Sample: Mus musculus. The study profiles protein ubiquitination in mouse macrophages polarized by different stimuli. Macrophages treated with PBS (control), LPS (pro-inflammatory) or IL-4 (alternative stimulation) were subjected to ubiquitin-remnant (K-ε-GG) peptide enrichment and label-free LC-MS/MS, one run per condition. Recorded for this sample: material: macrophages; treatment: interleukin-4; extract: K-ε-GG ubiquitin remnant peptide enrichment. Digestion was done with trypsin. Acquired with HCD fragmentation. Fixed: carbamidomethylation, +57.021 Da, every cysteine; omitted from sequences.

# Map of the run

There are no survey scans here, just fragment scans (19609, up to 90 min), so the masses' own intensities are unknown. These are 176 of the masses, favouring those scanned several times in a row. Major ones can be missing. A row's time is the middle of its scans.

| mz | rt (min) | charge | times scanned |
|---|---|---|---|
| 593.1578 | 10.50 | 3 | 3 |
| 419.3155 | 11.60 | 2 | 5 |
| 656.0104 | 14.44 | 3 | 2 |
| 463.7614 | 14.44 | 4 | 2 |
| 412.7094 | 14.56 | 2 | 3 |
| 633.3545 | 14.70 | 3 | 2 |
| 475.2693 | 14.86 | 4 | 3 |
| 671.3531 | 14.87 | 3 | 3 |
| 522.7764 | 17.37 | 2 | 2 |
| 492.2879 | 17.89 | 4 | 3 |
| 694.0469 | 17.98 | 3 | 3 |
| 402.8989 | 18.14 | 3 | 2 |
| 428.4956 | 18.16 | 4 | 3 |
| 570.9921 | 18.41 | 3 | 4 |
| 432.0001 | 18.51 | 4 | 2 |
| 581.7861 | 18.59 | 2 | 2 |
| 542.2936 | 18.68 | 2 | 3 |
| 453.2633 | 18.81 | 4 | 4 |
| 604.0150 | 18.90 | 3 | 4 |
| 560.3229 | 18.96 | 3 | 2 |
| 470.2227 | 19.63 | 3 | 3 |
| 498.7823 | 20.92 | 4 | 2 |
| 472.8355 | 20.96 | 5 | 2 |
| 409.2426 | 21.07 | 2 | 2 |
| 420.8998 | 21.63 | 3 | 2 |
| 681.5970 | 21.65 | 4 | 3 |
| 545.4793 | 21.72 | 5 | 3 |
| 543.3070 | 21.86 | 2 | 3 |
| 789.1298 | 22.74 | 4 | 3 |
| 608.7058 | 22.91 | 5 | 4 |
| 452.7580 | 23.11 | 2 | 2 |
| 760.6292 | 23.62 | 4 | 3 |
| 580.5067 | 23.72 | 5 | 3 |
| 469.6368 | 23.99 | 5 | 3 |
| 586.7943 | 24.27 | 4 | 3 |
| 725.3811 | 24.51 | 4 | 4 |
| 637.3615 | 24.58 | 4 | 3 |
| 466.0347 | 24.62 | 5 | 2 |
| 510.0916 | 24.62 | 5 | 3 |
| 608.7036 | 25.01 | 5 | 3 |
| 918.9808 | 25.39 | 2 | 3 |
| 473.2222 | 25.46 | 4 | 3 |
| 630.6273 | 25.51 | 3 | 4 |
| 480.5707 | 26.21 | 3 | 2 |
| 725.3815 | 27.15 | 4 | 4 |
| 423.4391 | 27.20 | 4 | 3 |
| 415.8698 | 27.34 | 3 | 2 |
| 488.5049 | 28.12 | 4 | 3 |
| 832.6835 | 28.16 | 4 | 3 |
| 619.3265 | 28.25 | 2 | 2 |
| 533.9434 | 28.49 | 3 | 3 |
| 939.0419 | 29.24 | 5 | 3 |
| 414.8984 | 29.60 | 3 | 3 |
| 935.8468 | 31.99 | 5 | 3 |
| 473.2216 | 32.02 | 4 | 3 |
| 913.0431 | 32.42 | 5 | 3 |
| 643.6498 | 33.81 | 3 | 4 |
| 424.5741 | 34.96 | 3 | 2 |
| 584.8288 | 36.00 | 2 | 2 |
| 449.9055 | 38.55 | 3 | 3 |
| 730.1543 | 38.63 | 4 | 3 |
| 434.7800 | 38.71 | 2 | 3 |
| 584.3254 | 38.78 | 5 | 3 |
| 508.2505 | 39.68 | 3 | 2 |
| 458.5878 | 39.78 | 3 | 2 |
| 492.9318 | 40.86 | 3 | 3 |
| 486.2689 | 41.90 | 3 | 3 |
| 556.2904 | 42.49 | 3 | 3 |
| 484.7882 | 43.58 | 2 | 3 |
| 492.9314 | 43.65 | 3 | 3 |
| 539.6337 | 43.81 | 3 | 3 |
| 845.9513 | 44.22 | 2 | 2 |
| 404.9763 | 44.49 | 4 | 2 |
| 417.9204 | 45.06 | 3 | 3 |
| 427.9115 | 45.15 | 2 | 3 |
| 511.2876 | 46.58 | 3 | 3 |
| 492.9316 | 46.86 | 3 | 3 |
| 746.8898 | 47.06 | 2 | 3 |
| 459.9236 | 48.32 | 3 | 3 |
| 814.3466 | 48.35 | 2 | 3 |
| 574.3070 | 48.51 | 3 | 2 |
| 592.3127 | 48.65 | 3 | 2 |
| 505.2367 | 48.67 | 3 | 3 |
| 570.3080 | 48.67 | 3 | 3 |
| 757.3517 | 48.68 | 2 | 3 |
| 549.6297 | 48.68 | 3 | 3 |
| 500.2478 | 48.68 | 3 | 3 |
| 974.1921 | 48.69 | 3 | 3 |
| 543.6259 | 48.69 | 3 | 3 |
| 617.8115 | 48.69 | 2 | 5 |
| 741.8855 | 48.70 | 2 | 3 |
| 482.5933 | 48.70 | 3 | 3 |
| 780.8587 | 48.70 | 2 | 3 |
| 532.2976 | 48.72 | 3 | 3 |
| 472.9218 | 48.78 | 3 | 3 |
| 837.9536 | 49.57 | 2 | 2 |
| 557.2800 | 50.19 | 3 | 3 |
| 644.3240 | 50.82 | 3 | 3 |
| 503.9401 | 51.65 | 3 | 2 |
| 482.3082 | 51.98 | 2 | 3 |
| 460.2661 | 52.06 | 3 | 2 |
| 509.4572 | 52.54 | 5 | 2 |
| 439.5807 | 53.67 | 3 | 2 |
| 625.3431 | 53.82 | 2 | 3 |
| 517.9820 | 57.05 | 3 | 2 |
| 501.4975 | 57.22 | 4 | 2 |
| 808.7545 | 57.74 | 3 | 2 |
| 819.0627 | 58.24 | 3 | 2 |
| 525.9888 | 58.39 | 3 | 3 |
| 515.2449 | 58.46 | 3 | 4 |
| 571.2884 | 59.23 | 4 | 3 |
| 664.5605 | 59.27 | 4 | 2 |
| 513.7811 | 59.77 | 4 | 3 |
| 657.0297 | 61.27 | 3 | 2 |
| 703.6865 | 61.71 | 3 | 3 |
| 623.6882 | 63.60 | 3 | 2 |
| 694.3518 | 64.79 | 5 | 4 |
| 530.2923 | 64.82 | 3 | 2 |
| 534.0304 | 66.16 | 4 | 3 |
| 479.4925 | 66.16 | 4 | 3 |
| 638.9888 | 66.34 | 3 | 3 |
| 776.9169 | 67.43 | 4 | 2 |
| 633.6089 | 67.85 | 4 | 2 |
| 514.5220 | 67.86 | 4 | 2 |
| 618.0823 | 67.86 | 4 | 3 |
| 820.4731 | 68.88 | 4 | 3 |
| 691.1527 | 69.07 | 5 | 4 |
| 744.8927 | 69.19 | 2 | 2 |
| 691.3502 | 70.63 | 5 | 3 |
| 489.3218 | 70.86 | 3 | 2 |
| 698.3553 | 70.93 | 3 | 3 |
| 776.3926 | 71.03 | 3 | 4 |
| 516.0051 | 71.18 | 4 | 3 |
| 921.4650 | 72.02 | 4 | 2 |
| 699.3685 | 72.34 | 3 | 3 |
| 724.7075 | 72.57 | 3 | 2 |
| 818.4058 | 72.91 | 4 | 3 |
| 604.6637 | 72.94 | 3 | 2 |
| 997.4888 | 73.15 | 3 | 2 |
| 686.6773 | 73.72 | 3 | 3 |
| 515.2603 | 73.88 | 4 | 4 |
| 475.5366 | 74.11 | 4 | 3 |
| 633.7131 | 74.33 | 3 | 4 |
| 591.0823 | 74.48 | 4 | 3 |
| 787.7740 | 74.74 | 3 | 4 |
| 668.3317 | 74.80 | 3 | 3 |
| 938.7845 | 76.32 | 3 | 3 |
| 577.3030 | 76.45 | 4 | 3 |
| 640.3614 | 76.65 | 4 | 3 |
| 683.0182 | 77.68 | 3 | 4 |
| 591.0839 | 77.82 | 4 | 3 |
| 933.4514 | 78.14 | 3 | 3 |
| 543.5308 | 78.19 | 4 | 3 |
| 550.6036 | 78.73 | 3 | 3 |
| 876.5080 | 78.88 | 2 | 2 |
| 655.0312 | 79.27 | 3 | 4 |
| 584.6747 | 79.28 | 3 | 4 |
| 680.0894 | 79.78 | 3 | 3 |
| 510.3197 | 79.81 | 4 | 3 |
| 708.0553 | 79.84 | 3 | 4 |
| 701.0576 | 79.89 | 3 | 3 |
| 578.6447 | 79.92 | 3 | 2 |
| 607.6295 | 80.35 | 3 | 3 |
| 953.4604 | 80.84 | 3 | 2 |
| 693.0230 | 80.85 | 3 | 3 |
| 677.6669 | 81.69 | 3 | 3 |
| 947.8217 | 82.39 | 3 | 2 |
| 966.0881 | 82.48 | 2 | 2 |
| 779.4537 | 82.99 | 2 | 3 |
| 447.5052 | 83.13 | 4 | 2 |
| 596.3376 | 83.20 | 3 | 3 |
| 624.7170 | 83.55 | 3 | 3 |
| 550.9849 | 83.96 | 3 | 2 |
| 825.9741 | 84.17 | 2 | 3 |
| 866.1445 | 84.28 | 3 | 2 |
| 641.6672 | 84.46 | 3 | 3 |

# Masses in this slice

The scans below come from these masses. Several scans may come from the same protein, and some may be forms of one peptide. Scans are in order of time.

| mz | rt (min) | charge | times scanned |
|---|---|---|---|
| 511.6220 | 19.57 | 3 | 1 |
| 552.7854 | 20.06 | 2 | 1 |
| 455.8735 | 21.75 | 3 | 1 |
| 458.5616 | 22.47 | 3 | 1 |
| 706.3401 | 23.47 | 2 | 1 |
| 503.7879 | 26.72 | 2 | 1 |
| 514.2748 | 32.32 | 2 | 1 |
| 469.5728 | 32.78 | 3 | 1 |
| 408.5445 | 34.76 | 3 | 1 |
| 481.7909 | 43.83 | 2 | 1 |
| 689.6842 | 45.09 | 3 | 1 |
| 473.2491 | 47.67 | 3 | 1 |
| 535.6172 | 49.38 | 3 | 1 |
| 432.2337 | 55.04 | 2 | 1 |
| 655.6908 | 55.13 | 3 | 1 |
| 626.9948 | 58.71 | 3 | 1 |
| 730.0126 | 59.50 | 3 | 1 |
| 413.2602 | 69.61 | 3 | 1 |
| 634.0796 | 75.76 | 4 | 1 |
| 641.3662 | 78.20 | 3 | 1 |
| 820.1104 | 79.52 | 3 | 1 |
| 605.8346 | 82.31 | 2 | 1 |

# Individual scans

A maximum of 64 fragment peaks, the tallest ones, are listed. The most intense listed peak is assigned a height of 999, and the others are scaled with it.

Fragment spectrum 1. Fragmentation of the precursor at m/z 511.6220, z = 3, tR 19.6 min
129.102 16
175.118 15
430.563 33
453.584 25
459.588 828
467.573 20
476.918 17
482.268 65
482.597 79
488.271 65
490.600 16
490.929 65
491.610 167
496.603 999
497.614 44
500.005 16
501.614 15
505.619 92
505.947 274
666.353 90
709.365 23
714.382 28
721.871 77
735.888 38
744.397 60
Hits: no reliable match

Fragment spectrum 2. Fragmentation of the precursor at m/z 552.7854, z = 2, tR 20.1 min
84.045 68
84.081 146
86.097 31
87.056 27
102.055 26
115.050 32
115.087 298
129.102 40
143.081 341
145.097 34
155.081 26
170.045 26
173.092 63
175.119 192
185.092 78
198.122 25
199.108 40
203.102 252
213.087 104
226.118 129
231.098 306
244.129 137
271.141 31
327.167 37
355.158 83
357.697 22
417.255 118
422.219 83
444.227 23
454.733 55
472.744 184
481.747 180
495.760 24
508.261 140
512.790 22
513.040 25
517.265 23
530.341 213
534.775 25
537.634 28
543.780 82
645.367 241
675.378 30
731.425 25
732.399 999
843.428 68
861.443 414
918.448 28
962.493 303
Hits:
1. AATESDLK[GG]R | 99%
From: Dedicator of cytokinesis protein 2 (Dock2, Q8C3J5)
Ion assignments:
175.119  y(1)
417.255  y(2)
530.341  y(3)
645.367  y(4)
732.399  y(5)
861.443  y(6)
962.493  y(7)
481.747  y(7)++
517.265  y(8)++
143.081  b(2)
244.129  b(3)
357.697  y(5)-H2O++
843.428  y(6)-H2O
422.219  y(6)-H2O++
472.744  y(7)-H2O++
508.261  y(8)-H2O++
226.118  b(3)-H2O
355.158  b(4)-H2O
115.087  a(2)
543.780  precursor-H2O++
145.097  int. AT-CO
155.081  int. AT-H2O
173.092  int. AT
203.102  int. TE-CO
213.087  int. TE-H2O
231.098  int. TE
84.045  immonium E-H2O
86.097  immonium L/I
102.055  immonium E

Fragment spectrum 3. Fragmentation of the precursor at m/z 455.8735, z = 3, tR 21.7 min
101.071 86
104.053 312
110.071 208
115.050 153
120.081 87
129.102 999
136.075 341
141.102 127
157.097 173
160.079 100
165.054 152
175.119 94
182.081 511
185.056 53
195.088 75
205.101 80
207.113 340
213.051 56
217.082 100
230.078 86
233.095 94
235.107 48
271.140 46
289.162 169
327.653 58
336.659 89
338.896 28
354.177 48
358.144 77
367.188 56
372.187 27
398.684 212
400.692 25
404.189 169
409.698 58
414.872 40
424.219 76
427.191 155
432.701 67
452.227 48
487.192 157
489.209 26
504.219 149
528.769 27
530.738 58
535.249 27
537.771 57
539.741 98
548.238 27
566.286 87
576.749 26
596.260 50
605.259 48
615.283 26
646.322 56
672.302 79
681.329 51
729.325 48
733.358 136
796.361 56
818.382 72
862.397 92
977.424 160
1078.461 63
Hits:
1. GVMTDESK[GG]DNR | 99%
From: Dedicator of cytokinesis protein 2 (Dock2, Q8C3J5)
Ion assignments:
175.119  y(1)
289.162  y(2)
404.189  y(3)
646.322  y(4)
733.358  y(5)
367.188  y(5)++
862.397  y(6)
977.424  y(7)
489.209  y(7)++
1078.461  y(8)
539.741  y(8)++
605.259  y(9)++
157.097  b(2)
504.219  b(5)
596.260  b(10)++
530.738  y(8)-H2O++
129.102  a(2)
104.053  immonium M

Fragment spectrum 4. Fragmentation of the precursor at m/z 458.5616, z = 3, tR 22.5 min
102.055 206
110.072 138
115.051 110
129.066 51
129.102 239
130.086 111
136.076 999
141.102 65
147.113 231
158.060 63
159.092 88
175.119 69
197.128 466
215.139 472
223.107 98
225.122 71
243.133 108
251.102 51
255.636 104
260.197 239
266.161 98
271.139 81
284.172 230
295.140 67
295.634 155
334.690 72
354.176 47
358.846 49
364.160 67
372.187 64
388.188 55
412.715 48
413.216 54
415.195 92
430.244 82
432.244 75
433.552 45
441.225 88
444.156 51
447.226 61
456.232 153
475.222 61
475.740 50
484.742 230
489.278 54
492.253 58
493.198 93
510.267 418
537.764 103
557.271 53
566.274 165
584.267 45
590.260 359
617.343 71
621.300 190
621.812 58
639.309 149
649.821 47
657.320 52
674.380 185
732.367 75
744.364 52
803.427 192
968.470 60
Hits:
1. ELYSK[GG]EPEHK | 99%
From: C-type lectin domain family 12 member A (Clec12a, Q504P2)
Ion assignments:
147.113  y(1)
284.172  y(2)
413.216  y(3)
510.267  y(4)
255.636  y(4)++
639.309  y(5)
441.225  y(6)++
968.470  y(7)
484.742  y(7)++
566.274  y(8)++
243.133  b(2)
129.102  y(1)-H2O
130.086  y(1)-NH3
266.161  y(2)-H2O
492.253  y(4)-H2O
621.300  y(5)-H2O
475.740  y(7)-H2O++
557.271  y(8)-H2O++
225.122  b(2)-H2O
388.188  b(3)-H2O
475.222  b(4)-H2O
102.055  a(1)
215.139  a(2)
223.107  int. YS-CO
251.102  int. YS
354.176  int. K[GG]E-H2O
364.160  int. PEH
372.187  int. K[GG]E
110.072  immonium H
136.076  immonium Y

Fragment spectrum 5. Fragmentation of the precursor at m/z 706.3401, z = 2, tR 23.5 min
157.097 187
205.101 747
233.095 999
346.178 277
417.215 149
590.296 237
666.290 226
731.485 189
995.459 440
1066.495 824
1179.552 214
Hits:
1. TMLASK[GG]SSEESK | 90%
From: Dedicator of cytokinesis protein 2 (Dock2, Q8C3J5)
Ion assignments:
666.290  y(6)
995.459  y(8)
1066.495  y(9)
590.296  y(10)++
233.095  b(2)
346.178  b(3)
417.215  b(4)
205.101  a(2)

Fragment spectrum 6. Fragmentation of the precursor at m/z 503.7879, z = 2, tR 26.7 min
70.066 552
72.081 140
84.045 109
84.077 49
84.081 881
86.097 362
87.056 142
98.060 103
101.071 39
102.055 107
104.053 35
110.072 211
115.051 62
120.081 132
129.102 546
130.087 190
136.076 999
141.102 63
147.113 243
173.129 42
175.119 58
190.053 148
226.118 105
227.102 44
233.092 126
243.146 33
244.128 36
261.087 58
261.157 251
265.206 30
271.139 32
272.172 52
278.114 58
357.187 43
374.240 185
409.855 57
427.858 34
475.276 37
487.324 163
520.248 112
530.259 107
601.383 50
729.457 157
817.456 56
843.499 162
Hits:
1. YNK[GG]ILNK | 99%
From: Dedicator of cytokinesis protein 2 (Dock2, Q8C3J5)
Ion assignments:
147.113  y(1)
261.157  y(2)
374.240  y(3)
487.324  y(4)
729.457  y(5)
843.499  y(6)
278.114  b(2)
520.248  b(3)
129.102  y(1)-H2O
130.087  y(1)-NH3
243.146  y(2)-H2O
244.128  y(2)-NH3
261.087  b(2)-NH3
357.187  int. NK[GG]
84.081  immonium K-NH3
86.097  immonium L/I
87.056  immonium N
136.076  immonium Y

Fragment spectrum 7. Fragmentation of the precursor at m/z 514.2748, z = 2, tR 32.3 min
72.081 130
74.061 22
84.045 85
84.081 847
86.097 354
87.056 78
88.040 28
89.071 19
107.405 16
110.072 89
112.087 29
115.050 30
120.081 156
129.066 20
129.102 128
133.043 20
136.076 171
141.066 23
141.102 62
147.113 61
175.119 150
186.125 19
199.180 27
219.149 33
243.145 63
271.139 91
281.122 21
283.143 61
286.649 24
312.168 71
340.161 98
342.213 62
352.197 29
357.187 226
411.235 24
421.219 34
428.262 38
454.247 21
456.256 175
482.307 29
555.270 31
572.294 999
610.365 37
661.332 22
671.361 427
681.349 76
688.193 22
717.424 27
Hits:
1. NK[GG]VPWNR | 85%
From: Mitogen-activated protein kinase 1 (Mapk1, P63085)
Ion assignments:
175.119  y(1)
572.294  y(4)
286.649  y(4)++
671.361  y(5)
357.187  b(2)
456.256  b(3)
555.270  y(4)-NH3
340.161  b(2)-NH3
87.056  a(1)
428.262  a(3)
342.213  int. K[GG]V
72.081  immonium V
112.087  immonium R-NH3

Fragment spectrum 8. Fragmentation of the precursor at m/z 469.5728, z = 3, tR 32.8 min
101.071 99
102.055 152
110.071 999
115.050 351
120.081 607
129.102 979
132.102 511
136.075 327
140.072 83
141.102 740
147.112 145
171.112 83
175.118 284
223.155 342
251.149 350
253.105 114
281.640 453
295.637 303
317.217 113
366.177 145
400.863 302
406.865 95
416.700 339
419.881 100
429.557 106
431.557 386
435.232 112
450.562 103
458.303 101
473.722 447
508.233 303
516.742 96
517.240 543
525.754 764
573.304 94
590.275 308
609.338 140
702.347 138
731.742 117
Hits:
1. HIDSHLENSK[GG]I | 99%
From: TANK-binding kinase 1-binding protein 1 (Tbkbp1, A2A9T0)
Ion assignments:
132.102  y(1)
251.149  b(2)
366.177  b(3)
295.637  b(5)++
416.700  b(7)++
473.722  b(8)++
517.240  b(9)++
508.233  b(9)-H2O++
223.155  a(2)
102.055  immonium E
110.071  immonium H

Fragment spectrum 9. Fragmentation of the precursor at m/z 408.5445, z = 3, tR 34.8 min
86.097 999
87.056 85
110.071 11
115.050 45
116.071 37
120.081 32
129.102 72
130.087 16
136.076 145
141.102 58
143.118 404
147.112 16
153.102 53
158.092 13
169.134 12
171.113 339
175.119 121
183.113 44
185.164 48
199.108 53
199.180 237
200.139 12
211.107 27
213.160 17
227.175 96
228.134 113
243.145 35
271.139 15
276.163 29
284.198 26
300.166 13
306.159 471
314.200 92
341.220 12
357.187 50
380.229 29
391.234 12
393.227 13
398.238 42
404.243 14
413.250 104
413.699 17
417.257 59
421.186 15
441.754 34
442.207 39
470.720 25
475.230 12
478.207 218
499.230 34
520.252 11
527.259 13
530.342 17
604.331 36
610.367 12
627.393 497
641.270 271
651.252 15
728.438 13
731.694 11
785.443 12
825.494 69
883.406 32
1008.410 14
Hits:
1. ILNK[GG]YGDMR | 99%
From: Dedicator of cytokinesis protein 2 (Dock2, Q8C3J5) (or a close relative)
Ion assignments:
175.119  y(1)
306.159  y(2)
421.186  y(3)
478.207  y(4)
641.270  y(5)
883.406  y(6)
442.207  y(6)++
499.230  y(7)++
227.175  b(2)
341.220  b(3)
158.092  y(1)-NH3
199.180  a(2)
200.139  int. LN-CO
228.134  int. LN
357.187  int. NK[GG]
520.252  int. NK[GG]Y
86.097  immonium L/I
87.056  immonium N
136.076  immonium Y

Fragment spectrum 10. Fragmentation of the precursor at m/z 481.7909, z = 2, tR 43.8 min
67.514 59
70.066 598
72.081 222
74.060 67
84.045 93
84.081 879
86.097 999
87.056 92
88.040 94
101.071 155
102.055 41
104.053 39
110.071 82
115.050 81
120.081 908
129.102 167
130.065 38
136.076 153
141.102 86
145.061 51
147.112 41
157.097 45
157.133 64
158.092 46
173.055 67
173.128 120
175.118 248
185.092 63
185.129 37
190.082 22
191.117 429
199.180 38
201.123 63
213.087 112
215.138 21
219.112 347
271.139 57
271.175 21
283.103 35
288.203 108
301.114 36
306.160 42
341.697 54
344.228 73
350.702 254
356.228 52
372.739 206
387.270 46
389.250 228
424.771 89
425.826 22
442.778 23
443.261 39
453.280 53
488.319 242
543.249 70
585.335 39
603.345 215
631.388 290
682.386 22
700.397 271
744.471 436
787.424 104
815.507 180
Hits:
1. FALK[GG]TLR | 95%
From: Large ribosomal subunit protein uL30 (Rpl7, P14148)
Ion assignments:
175.118  y(1)
288.203  y(2)
389.250  y(3)
631.388  y(4)
744.471  y(5)
372.739  y(5)++
815.507  y(6)
219.112  b(2)
158.092  y(1)-NH3
271.175  y(2)-NH3
191.117  a(2)
157.133  int. AL-CO
185.129  int. AL
215.138  int. TL
356.228  int. LK[GG]
74.060  immonium T
86.097  immonium L/I
120.081  immonium F

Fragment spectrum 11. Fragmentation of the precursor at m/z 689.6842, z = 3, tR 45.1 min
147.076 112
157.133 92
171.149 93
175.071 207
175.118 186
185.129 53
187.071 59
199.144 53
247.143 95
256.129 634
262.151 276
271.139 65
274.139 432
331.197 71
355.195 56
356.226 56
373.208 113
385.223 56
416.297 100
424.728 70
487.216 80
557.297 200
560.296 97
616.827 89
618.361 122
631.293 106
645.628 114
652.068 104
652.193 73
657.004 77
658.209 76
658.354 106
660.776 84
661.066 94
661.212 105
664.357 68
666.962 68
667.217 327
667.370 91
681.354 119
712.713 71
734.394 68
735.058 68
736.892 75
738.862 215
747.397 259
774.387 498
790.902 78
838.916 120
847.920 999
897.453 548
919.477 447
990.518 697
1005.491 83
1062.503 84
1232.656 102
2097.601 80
Hits:
1. SSVVFADEK[GG]AATESDLKR | 99%
From: Dedicator of cytokinesis protein 2 (Dock2, Q8C3J5)
Ion assignments:
175.118  y(1)
416.297  y(3)
618.361  y(5)
747.397  y(6)
424.728  y(7)++
919.477  y(8)
990.518  y(9)
1232.656  y(10)
616.827  y(10)++
681.354  y(11)++
738.862  y(12)++
774.387  y(13)++
847.920  y(14)++
897.453  y(15)++
175.071  b(2)
274.139  b(3)
373.208  b(4)
838.916  y(14)-H2O++
256.129  b(3)-H2O
355.195  b(4)-H2O
147.076  a(2)
171.149  int. VV-CO
187.071  int. AD
199.144  int. VV
247.143  int. VF
487.216  int. DEK[GG]

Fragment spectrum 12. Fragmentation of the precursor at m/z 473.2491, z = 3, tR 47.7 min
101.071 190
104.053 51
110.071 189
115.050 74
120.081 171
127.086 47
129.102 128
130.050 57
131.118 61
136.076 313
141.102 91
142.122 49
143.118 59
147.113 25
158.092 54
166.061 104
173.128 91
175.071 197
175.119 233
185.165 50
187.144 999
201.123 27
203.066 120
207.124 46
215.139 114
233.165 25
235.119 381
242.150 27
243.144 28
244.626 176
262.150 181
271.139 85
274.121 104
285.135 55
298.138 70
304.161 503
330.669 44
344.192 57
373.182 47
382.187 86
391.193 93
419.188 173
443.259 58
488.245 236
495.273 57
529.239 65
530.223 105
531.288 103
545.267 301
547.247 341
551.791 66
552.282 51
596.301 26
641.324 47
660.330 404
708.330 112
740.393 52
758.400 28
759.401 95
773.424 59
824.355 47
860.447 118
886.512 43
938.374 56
Hits:
1. DSLK[GG]TVLQDER | 99%
From: Nucleoporin NUP188 (Nup188, Q6ZQH8)
Ion assignments:
175.119  y(1)
304.161  y(2)
419.188  y(3)
547.247  y(4)
660.330  y(5)
330.669  y(5)++
759.401  y(6)
860.447  y(7)
551.791  y(8)++
203.066  b(2)
758.400  b(6)
158.092  y(1)-NH3
529.239  y(4)-H2O
530.223  y(4)-NH3
298.138  b(3)-H2O
641.324  b(5)-H2O
740.393  b(6)-H2O
175.071  a(2)
443.259  int. SLK[GG]
101.071  immonium Q

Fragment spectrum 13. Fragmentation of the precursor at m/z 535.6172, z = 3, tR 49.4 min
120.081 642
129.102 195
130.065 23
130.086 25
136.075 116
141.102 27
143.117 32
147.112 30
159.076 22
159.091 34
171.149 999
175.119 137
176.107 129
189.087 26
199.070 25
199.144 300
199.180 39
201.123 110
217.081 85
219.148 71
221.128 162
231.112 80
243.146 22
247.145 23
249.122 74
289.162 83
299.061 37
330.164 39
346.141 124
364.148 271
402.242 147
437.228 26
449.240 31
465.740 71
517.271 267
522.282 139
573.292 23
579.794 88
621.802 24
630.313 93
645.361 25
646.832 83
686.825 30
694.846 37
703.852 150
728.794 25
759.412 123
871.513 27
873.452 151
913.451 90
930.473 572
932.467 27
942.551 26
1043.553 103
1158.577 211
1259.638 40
Hits:
1. VVFTDLGNK[GG]DLNR | 99%
From: Dedicator of cytokinesis protein 2 (Dock2, Q8C3J5)
Ion assignments:
175.119  y(1)
289.162  y(2)
402.242  y(3)
517.271  y(4)
759.412  y(5)
873.452  y(6)
437.228  y(6)++
930.473  y(7)
465.740  y(7)++
1043.553  y(8)
522.282  y(8)++
1158.577  y(9)
579.794  y(9)++
1259.638  y(10)
630.313  y(10)++
703.852  y(11)++
199.144  b(2)
913.451  y(7)-NH3
621.802  y(10)-NH3++
694.846  y(11)-H2O++
171.149  a(2)
189.087  int. TD-CO
199.070  int. TD-H2O
217.081  int. TD
219.148  int. VF-CO
221.128  int. FT-CO
231.112  int. FT-H2O
247.145  int. VF
249.122  int. FT
330.164  int. TDL
346.141  int. FTD-H2O
364.148  int. FTD
120.081  immonium F

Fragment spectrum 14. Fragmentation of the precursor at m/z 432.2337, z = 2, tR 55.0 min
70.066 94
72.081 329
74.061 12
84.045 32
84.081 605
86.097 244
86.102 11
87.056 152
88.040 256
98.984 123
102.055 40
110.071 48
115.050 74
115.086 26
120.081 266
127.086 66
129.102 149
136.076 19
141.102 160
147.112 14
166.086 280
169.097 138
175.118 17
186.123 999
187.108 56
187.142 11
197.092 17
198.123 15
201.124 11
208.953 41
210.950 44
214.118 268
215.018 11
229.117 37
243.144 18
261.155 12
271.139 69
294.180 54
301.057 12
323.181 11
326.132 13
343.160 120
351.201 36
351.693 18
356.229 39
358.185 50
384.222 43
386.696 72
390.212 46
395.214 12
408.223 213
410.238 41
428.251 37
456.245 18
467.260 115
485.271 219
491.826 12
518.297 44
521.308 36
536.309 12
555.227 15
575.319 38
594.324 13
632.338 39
Hits:
1. VENLFNK | 70%
From: Polycystin family receptor for egg jelly (Pkdrej, Q9Z0T6), if the peptide is right
Ion assignments:
147.112  y(1)
261.155  y(2)
408.223  y(3)
521.308  y(4)
229.117  b(2)
343.160  b(3)
456.245  b(4)
129.102  y(1)-H2O
243.144  y(2)-H2O
390.212  y(3)-H2O
326.132  b(3)-NH3
201.124  a(2)
428.251  a(4)
72.081  immonium V
84.045  immonium E-H2O
84.081  immonium K-NH3
86.097  immonium L/I
87.056  immonium N
102.055  immonium E
120.081  immonium F

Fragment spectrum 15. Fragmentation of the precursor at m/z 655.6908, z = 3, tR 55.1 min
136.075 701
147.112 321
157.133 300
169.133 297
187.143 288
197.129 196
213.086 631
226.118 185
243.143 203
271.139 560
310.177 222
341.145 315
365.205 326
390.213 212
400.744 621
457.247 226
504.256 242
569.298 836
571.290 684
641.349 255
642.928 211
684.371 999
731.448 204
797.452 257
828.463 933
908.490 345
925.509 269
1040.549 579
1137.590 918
Hits:
1. FK[GG]NKPVPDQIINFYK | 90%
2. FKNK[GG]PVPDQIINFYK | 10%
From: Dedicator of cytokinesis protein 2 (Dock2, Q8C3J5)
Ion assignments (best match):
147.112  y(1)
310.177  y(2)
457.247  y(3)
571.290  y(4)
684.371  y(5)
797.452  y(6)
1137.590  y(9)
569.298  y(9)++
390.213  b(2)
504.256  b(3)
365.205  b(5)++
828.463  b(6)
1040.549  b(8)
641.349  b(10)++
908.490  b(7)-NH3
169.133  int. PV-CO
197.129  int. PV
213.086  int. PD
243.143  int. NK
341.145  int. PDQ
136.075  immonium Y

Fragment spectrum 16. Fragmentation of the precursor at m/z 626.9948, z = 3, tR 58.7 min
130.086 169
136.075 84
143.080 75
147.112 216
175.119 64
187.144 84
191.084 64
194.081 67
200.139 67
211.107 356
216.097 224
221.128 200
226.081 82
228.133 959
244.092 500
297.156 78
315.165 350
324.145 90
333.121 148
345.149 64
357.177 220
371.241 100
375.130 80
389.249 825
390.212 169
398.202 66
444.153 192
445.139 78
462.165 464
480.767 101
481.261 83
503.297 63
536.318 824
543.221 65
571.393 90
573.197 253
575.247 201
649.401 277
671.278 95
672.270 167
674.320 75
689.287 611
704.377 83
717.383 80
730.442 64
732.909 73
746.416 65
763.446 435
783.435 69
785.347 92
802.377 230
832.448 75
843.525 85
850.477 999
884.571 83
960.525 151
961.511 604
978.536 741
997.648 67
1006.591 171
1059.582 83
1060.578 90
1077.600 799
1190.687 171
Hits:
1. VQSMNEIVQSNLFK[GG]K | 99%
From: Dedicator of cytokinesis protein 2 (Dock2, Q8C3J5)
Ion assignments:
147.112  y(1)
389.249  y(2)
536.318  y(3)
649.401  y(4)
763.446  y(5)
850.477  y(6)
978.536  y(7)
1077.600  y(8)
1190.687  y(9)
717.383  y(11)++
228.133  b(2)
315.165  b(3)
689.287  b(6)
802.377  b(7)
130.086  y(1)-NH3
371.241  y(2)-H2O
746.416  y(5)-NH3
960.525  y(7)-H2O
961.511  y(7)-NH3
480.767  y(7)-H2O++
481.261  y(7)-NH3++
1059.582  y(8)-H2O
1060.578  y(8)-NH3
211.107  b(2)-NH3
297.156  b(3)-H2O
543.221  b(5)-NH3
671.278  b(6)-H2O
672.270  b(6)-NH3
785.347  b(7)-NH3
200.139  a(2)
216.097  int. QS
226.081  int. NE-H2O
244.092  int. NE
333.121  int. SMN
357.177  int. NEI
375.130  int. MNE
390.212  int. FK[GG]
462.165  int. SMNE
503.297  int. LFK[GG]

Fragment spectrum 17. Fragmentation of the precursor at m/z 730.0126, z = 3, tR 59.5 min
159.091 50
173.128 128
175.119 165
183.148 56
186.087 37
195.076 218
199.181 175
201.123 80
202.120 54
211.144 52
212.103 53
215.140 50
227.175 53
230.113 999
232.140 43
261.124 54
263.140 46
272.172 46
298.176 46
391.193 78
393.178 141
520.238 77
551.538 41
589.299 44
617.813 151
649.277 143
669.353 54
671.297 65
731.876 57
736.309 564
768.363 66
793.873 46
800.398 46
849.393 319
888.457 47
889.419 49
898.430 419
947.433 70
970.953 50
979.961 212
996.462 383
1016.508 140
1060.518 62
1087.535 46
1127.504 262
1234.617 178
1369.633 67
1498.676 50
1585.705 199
Hits:
1. TQYPLSEK[GG]MFLSEESER | 99%
From: C-type lectin domain family 12 member A (Clec12a, Q504P2)
Ion assignments:
175.119  y(1)
391.193  y(3)
520.238  y(4)
649.277  y(5)
736.309  y(6)
849.393  y(7)
996.462  y(8)
1127.504  y(9)
1369.633  y(10)
1498.676  y(11)
1585.705  y(12)
898.430  y(14)++
979.961  y(15)++
230.113  b(2)
393.178  b(3)
889.419  y(14)-H2O++
970.953  y(15)-H2O++
212.103  b(2)-H2O
202.120  a(2)
173.128  int. LS-CO
183.148  int. PL-CO
201.123  int. LS
211.144  int. PL
261.124  int. YP
298.176  int. PLS
669.353  int. PLSEK[GG]
800.398  int. PLSEK[GG]M

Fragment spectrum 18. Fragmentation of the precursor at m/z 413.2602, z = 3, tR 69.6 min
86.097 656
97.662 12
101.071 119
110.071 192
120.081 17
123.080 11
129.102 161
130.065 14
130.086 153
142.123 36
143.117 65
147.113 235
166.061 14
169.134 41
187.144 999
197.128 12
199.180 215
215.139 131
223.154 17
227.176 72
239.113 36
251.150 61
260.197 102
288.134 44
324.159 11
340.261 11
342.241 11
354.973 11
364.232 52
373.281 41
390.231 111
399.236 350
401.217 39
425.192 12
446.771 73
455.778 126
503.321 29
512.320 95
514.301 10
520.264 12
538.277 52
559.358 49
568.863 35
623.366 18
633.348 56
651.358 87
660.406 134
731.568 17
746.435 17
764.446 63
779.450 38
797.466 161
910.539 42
Hits:
1. TLLLHTWLLK | 99%
From: Dedicator of cytokinesis protein 2 (Dock2, Q8C3J5)
Ion assignments:
147.113  y(1)
260.197  y(2)
373.281  y(3)
187.144  y(3)++
559.358  y(4)
660.406  y(5)
797.466  y(6)
399.236  y(6)++
455.778  y(7)++
512.320  y(8)++
568.863  y(9)++
215.139  b(2)
129.102  y(1)-H2O
130.086  y(1)-NH3
779.450  y(6)-H2O
390.231  y(6)-H2O++
446.771  y(7)-H2O++
197.128  b(2)-H2O
199.180  int. LL-CO
223.154  int. LH-CO
227.176  int. LL
239.113  int. HT
251.150  int. LH
288.134  int. TW
340.261  int. LLL
364.232  int. LLH
401.217  int. TWL
425.192  int. HTW
514.301  int. TWLL
538.277  int. LHTW
86.097  immonium L/I
110.071  immonium H

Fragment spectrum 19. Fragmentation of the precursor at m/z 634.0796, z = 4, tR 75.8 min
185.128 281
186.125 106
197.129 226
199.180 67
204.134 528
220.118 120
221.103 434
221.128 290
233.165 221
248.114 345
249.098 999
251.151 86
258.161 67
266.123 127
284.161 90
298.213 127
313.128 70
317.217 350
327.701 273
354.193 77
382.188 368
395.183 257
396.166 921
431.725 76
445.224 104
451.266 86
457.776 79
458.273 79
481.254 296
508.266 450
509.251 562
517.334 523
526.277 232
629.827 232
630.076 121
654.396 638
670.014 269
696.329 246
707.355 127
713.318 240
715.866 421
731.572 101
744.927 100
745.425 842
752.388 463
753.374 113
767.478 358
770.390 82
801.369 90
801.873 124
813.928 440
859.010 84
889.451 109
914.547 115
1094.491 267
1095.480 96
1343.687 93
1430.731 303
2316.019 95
Hits:
1. QHFIPFHPVSAENDFLHSLLGK | 99%
From: Dedicator of cytokinesis protein 2 (Dock2, Q8C3J5)
Ion assignments:
204.134  y(2)
317.217  y(3)
517.334  y(5)
654.396  y(6)
327.701  y(6)++
767.478  y(7)
914.547  y(8)
457.776  y(8)++
1343.687  y(12)
1430.731  y(13)
715.866  y(13)++
813.928  y(15)++
670.014  y(18)+++
266.123  b(2)
526.277  b(4)
770.390  b(6)
186.125  y(2)-H2O
707.355  y(13)-NH3++
248.114  b(2)-H2O
249.098  b(2)-NH3
395.183  b(3)-H2O
396.166  b(3)-NH3
508.266  b(4)-H2O
509.251  b(4)-NH3
752.388  b(6)-H2O
753.374  b(6)-NH3
889.451  b(7)-H2O
445.224  b(7)-H2O++
801.369  b(14)-H2O++
801.873  b(14)-NH3++
629.827  precursor-NH3++++
197.129  int. PV
251.151  int. LH
284.161  int. PVS
382.188  int. PFH
451.266  int. LHSL
481.254  int. FHPV
458.273  y(8)++ 13C
630.076  precursor-NH3++++ 13C

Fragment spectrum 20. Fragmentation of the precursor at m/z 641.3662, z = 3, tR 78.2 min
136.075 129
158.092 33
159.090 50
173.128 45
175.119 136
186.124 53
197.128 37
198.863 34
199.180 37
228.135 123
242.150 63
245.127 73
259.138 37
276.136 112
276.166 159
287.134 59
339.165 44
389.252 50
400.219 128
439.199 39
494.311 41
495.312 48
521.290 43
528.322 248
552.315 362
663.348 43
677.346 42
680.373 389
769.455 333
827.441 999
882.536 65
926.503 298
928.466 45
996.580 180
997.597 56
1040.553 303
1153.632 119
Hits:
1. KIGGTAIQLNVFQYLTR | 99%
From: Nucleoporin NUP188 (Nup188, Q6ZQH8)
Ion assignments:
175.119  y(1)
276.166  y(2)
389.252  y(3)
552.315  y(4)
680.373  y(5)
827.441  y(6)
926.503  y(7)
1040.553  y(8)
1153.632  y(9)
528.322  b(6)
769.455  b(8)
882.536  b(9)
996.580  b(10)
158.092  y(1)-NH3
259.138  y(2)-NH3
186.124  y(3)-H2O++
663.348  y(5)-NH3
228.135  int. LN
242.150  int. IQ
276.136  int. FQ
287.134  int. GGTA
439.199  int. FQY
136.075  immonium Y

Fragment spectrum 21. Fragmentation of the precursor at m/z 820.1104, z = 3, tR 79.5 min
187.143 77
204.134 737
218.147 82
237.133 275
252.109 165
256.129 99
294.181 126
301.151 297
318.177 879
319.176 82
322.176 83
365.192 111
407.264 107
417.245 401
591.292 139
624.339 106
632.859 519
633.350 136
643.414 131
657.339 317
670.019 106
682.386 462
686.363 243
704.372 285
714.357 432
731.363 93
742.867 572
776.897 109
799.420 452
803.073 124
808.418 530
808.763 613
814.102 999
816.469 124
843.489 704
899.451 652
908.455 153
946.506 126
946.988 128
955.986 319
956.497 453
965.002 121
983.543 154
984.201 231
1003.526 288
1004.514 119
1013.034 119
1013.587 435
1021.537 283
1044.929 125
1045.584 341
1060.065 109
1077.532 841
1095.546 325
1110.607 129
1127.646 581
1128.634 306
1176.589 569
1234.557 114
Hits:
1. EPLLNHLYDVHNGIAELLVNGK | 99%
From: DEP domain-containing protein 7 (Depdc7, Q91WS7)
Ion assignments:
204.134  y(2)
318.177  y(3)
417.245  y(4)
643.414  y(6)
843.489  y(8)
1013.587  y(10)
1127.646  y(11)
632.859  y(12)++
682.386  y(13)++
946.506  y(17)++
1003.526  y(18)++
1060.065  y(19)++
704.372  b(6)
1095.546  b(9)
808.418  b(14)++
908.455  b(16)++
965.002  b(17)++
1021.537  b(18)++
301.151  y(3)-NH3
1110.607  y(11)-NH3
624.339  y(12)-NH3++
322.176  b(3)-H2O
686.363  b(6)-H2O
1077.532  b(9)-H2O
1176.589  b(10)-H2O
657.339  b(11)-H2O++
714.357  b(12)-H2O++
742.867  b(13)-H2O++
799.420  b(14)-H2O++
899.451  b(16)-H2O++
955.986  b(17)-H2O++
1013.034  b(18)-NH3++
814.102  precursor-H2O+++
237.133  int. VH
252.109  int. NH
365.192  int. LNH

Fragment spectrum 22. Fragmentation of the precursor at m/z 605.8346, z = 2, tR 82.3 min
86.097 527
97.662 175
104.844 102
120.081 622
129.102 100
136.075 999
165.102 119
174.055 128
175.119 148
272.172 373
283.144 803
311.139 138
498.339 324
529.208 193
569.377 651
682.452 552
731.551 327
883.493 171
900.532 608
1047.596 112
Hits:
1. YFW[Dioxidation]LALLPR | 90%
From: C-type lectin domain family 12 member A (Clec12a, Q504P2)
Ion assignments:
175.119  y(1)
272.172  y(2)
498.339  y(4)
569.377  y(5)
900.532  y(7)
1047.596  y(8)
311.139  b(2)
529.208  b(3)
883.493  y(7)-NH3
283.144  a(2)
86.097  immonium L/I
120.081  immonium F
136.075  immonium Y

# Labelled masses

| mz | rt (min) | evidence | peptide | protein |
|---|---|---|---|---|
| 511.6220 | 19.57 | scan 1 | unknown | - |
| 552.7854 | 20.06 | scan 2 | AATESDLK[GG]R | Dock2 |
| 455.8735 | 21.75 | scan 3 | GVMTDESK[GG]DNR | Dock2 |
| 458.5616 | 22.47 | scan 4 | ELYSK[GG]EPEHK | Clec12a |
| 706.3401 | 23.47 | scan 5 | TMLASK[GG]SSEESK | Dock2 |
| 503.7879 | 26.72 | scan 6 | YNK[GG]ILNK | Dock2 |
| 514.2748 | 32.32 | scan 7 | NK[GG]VPWNR | Mapk1 |
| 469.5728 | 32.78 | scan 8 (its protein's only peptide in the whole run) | HIDSHLENSK[GG]I | Tbkbp1 (rests on one peptide) |
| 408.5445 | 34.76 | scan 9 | ILNK[GG]YGDMR | Dock2 (or a close relative) |
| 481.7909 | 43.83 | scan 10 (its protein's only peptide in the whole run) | FALK[GG]TLR | Rpl7 (rests on one peptide) |
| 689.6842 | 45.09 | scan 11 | SSVVFADEK[GG]AATESDLKR | Dock2 |
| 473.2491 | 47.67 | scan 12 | DSLK[GG]TVLQDER | Nup188 |
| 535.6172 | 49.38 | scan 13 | VVFTDLGNK[GG]DLNR | Dock2 |
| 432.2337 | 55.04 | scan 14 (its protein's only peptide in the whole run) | VENLFNK (uncertain) | Pkdrej, if the peptide is right (rests on one peptide) |
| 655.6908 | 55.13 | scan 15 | FK[GG]NKPVPDQIINFYK (site uncertain) | Dock2 |
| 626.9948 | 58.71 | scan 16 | VQSMNEIVQSNLFK[GG]K | Dock2 |
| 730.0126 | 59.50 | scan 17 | TQYPLSEK[GG]MFLSEESER | Clec12a |
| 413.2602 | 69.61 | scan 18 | TLLLHTWLLK | Dock2 |
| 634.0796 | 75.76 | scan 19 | QHFIPFHPVSAENDFLHSLLGK | Dock2 |
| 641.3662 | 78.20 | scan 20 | KIGGTAIQLNVFQYLTR | Nup188 |
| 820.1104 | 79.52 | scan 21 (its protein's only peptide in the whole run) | EPLLNHLYDVHNGIAELLVNGK | Depdc7 (rests on one peptide) |
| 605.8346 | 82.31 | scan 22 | YFW[Dioxidation]LALLPR | Clec12a |

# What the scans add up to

- Scans 2, 3, 5, 6, 9, 11, 13, 15, 16, 18 and 19: 11 peptides of Dedicator of cytokinesis protein 2 (Dock2, Q8C3J5). These scans cover residues 278-290, 345-366, 836-850, 1051-1062, 1189-1199, 1242-1251, 1420-1434, 1703-1720 and 1807-1818 of its 1828 residues. 1 of the peptides could also come from a close relative.
- Scans 4, 17 and 22: 3 peptides of C-type lectin domain family 12 member A (Clec12a, Q504P2). These scans cover residues 120-129, 187-195 and 199-215 of its 267 residues.
- Scans 12 and 20: 2 peptides of Nucleoporin NUP188 (Nup188, Q6ZQH8). These scans cover residues 106-116 and 344-360 of its 1759 residues.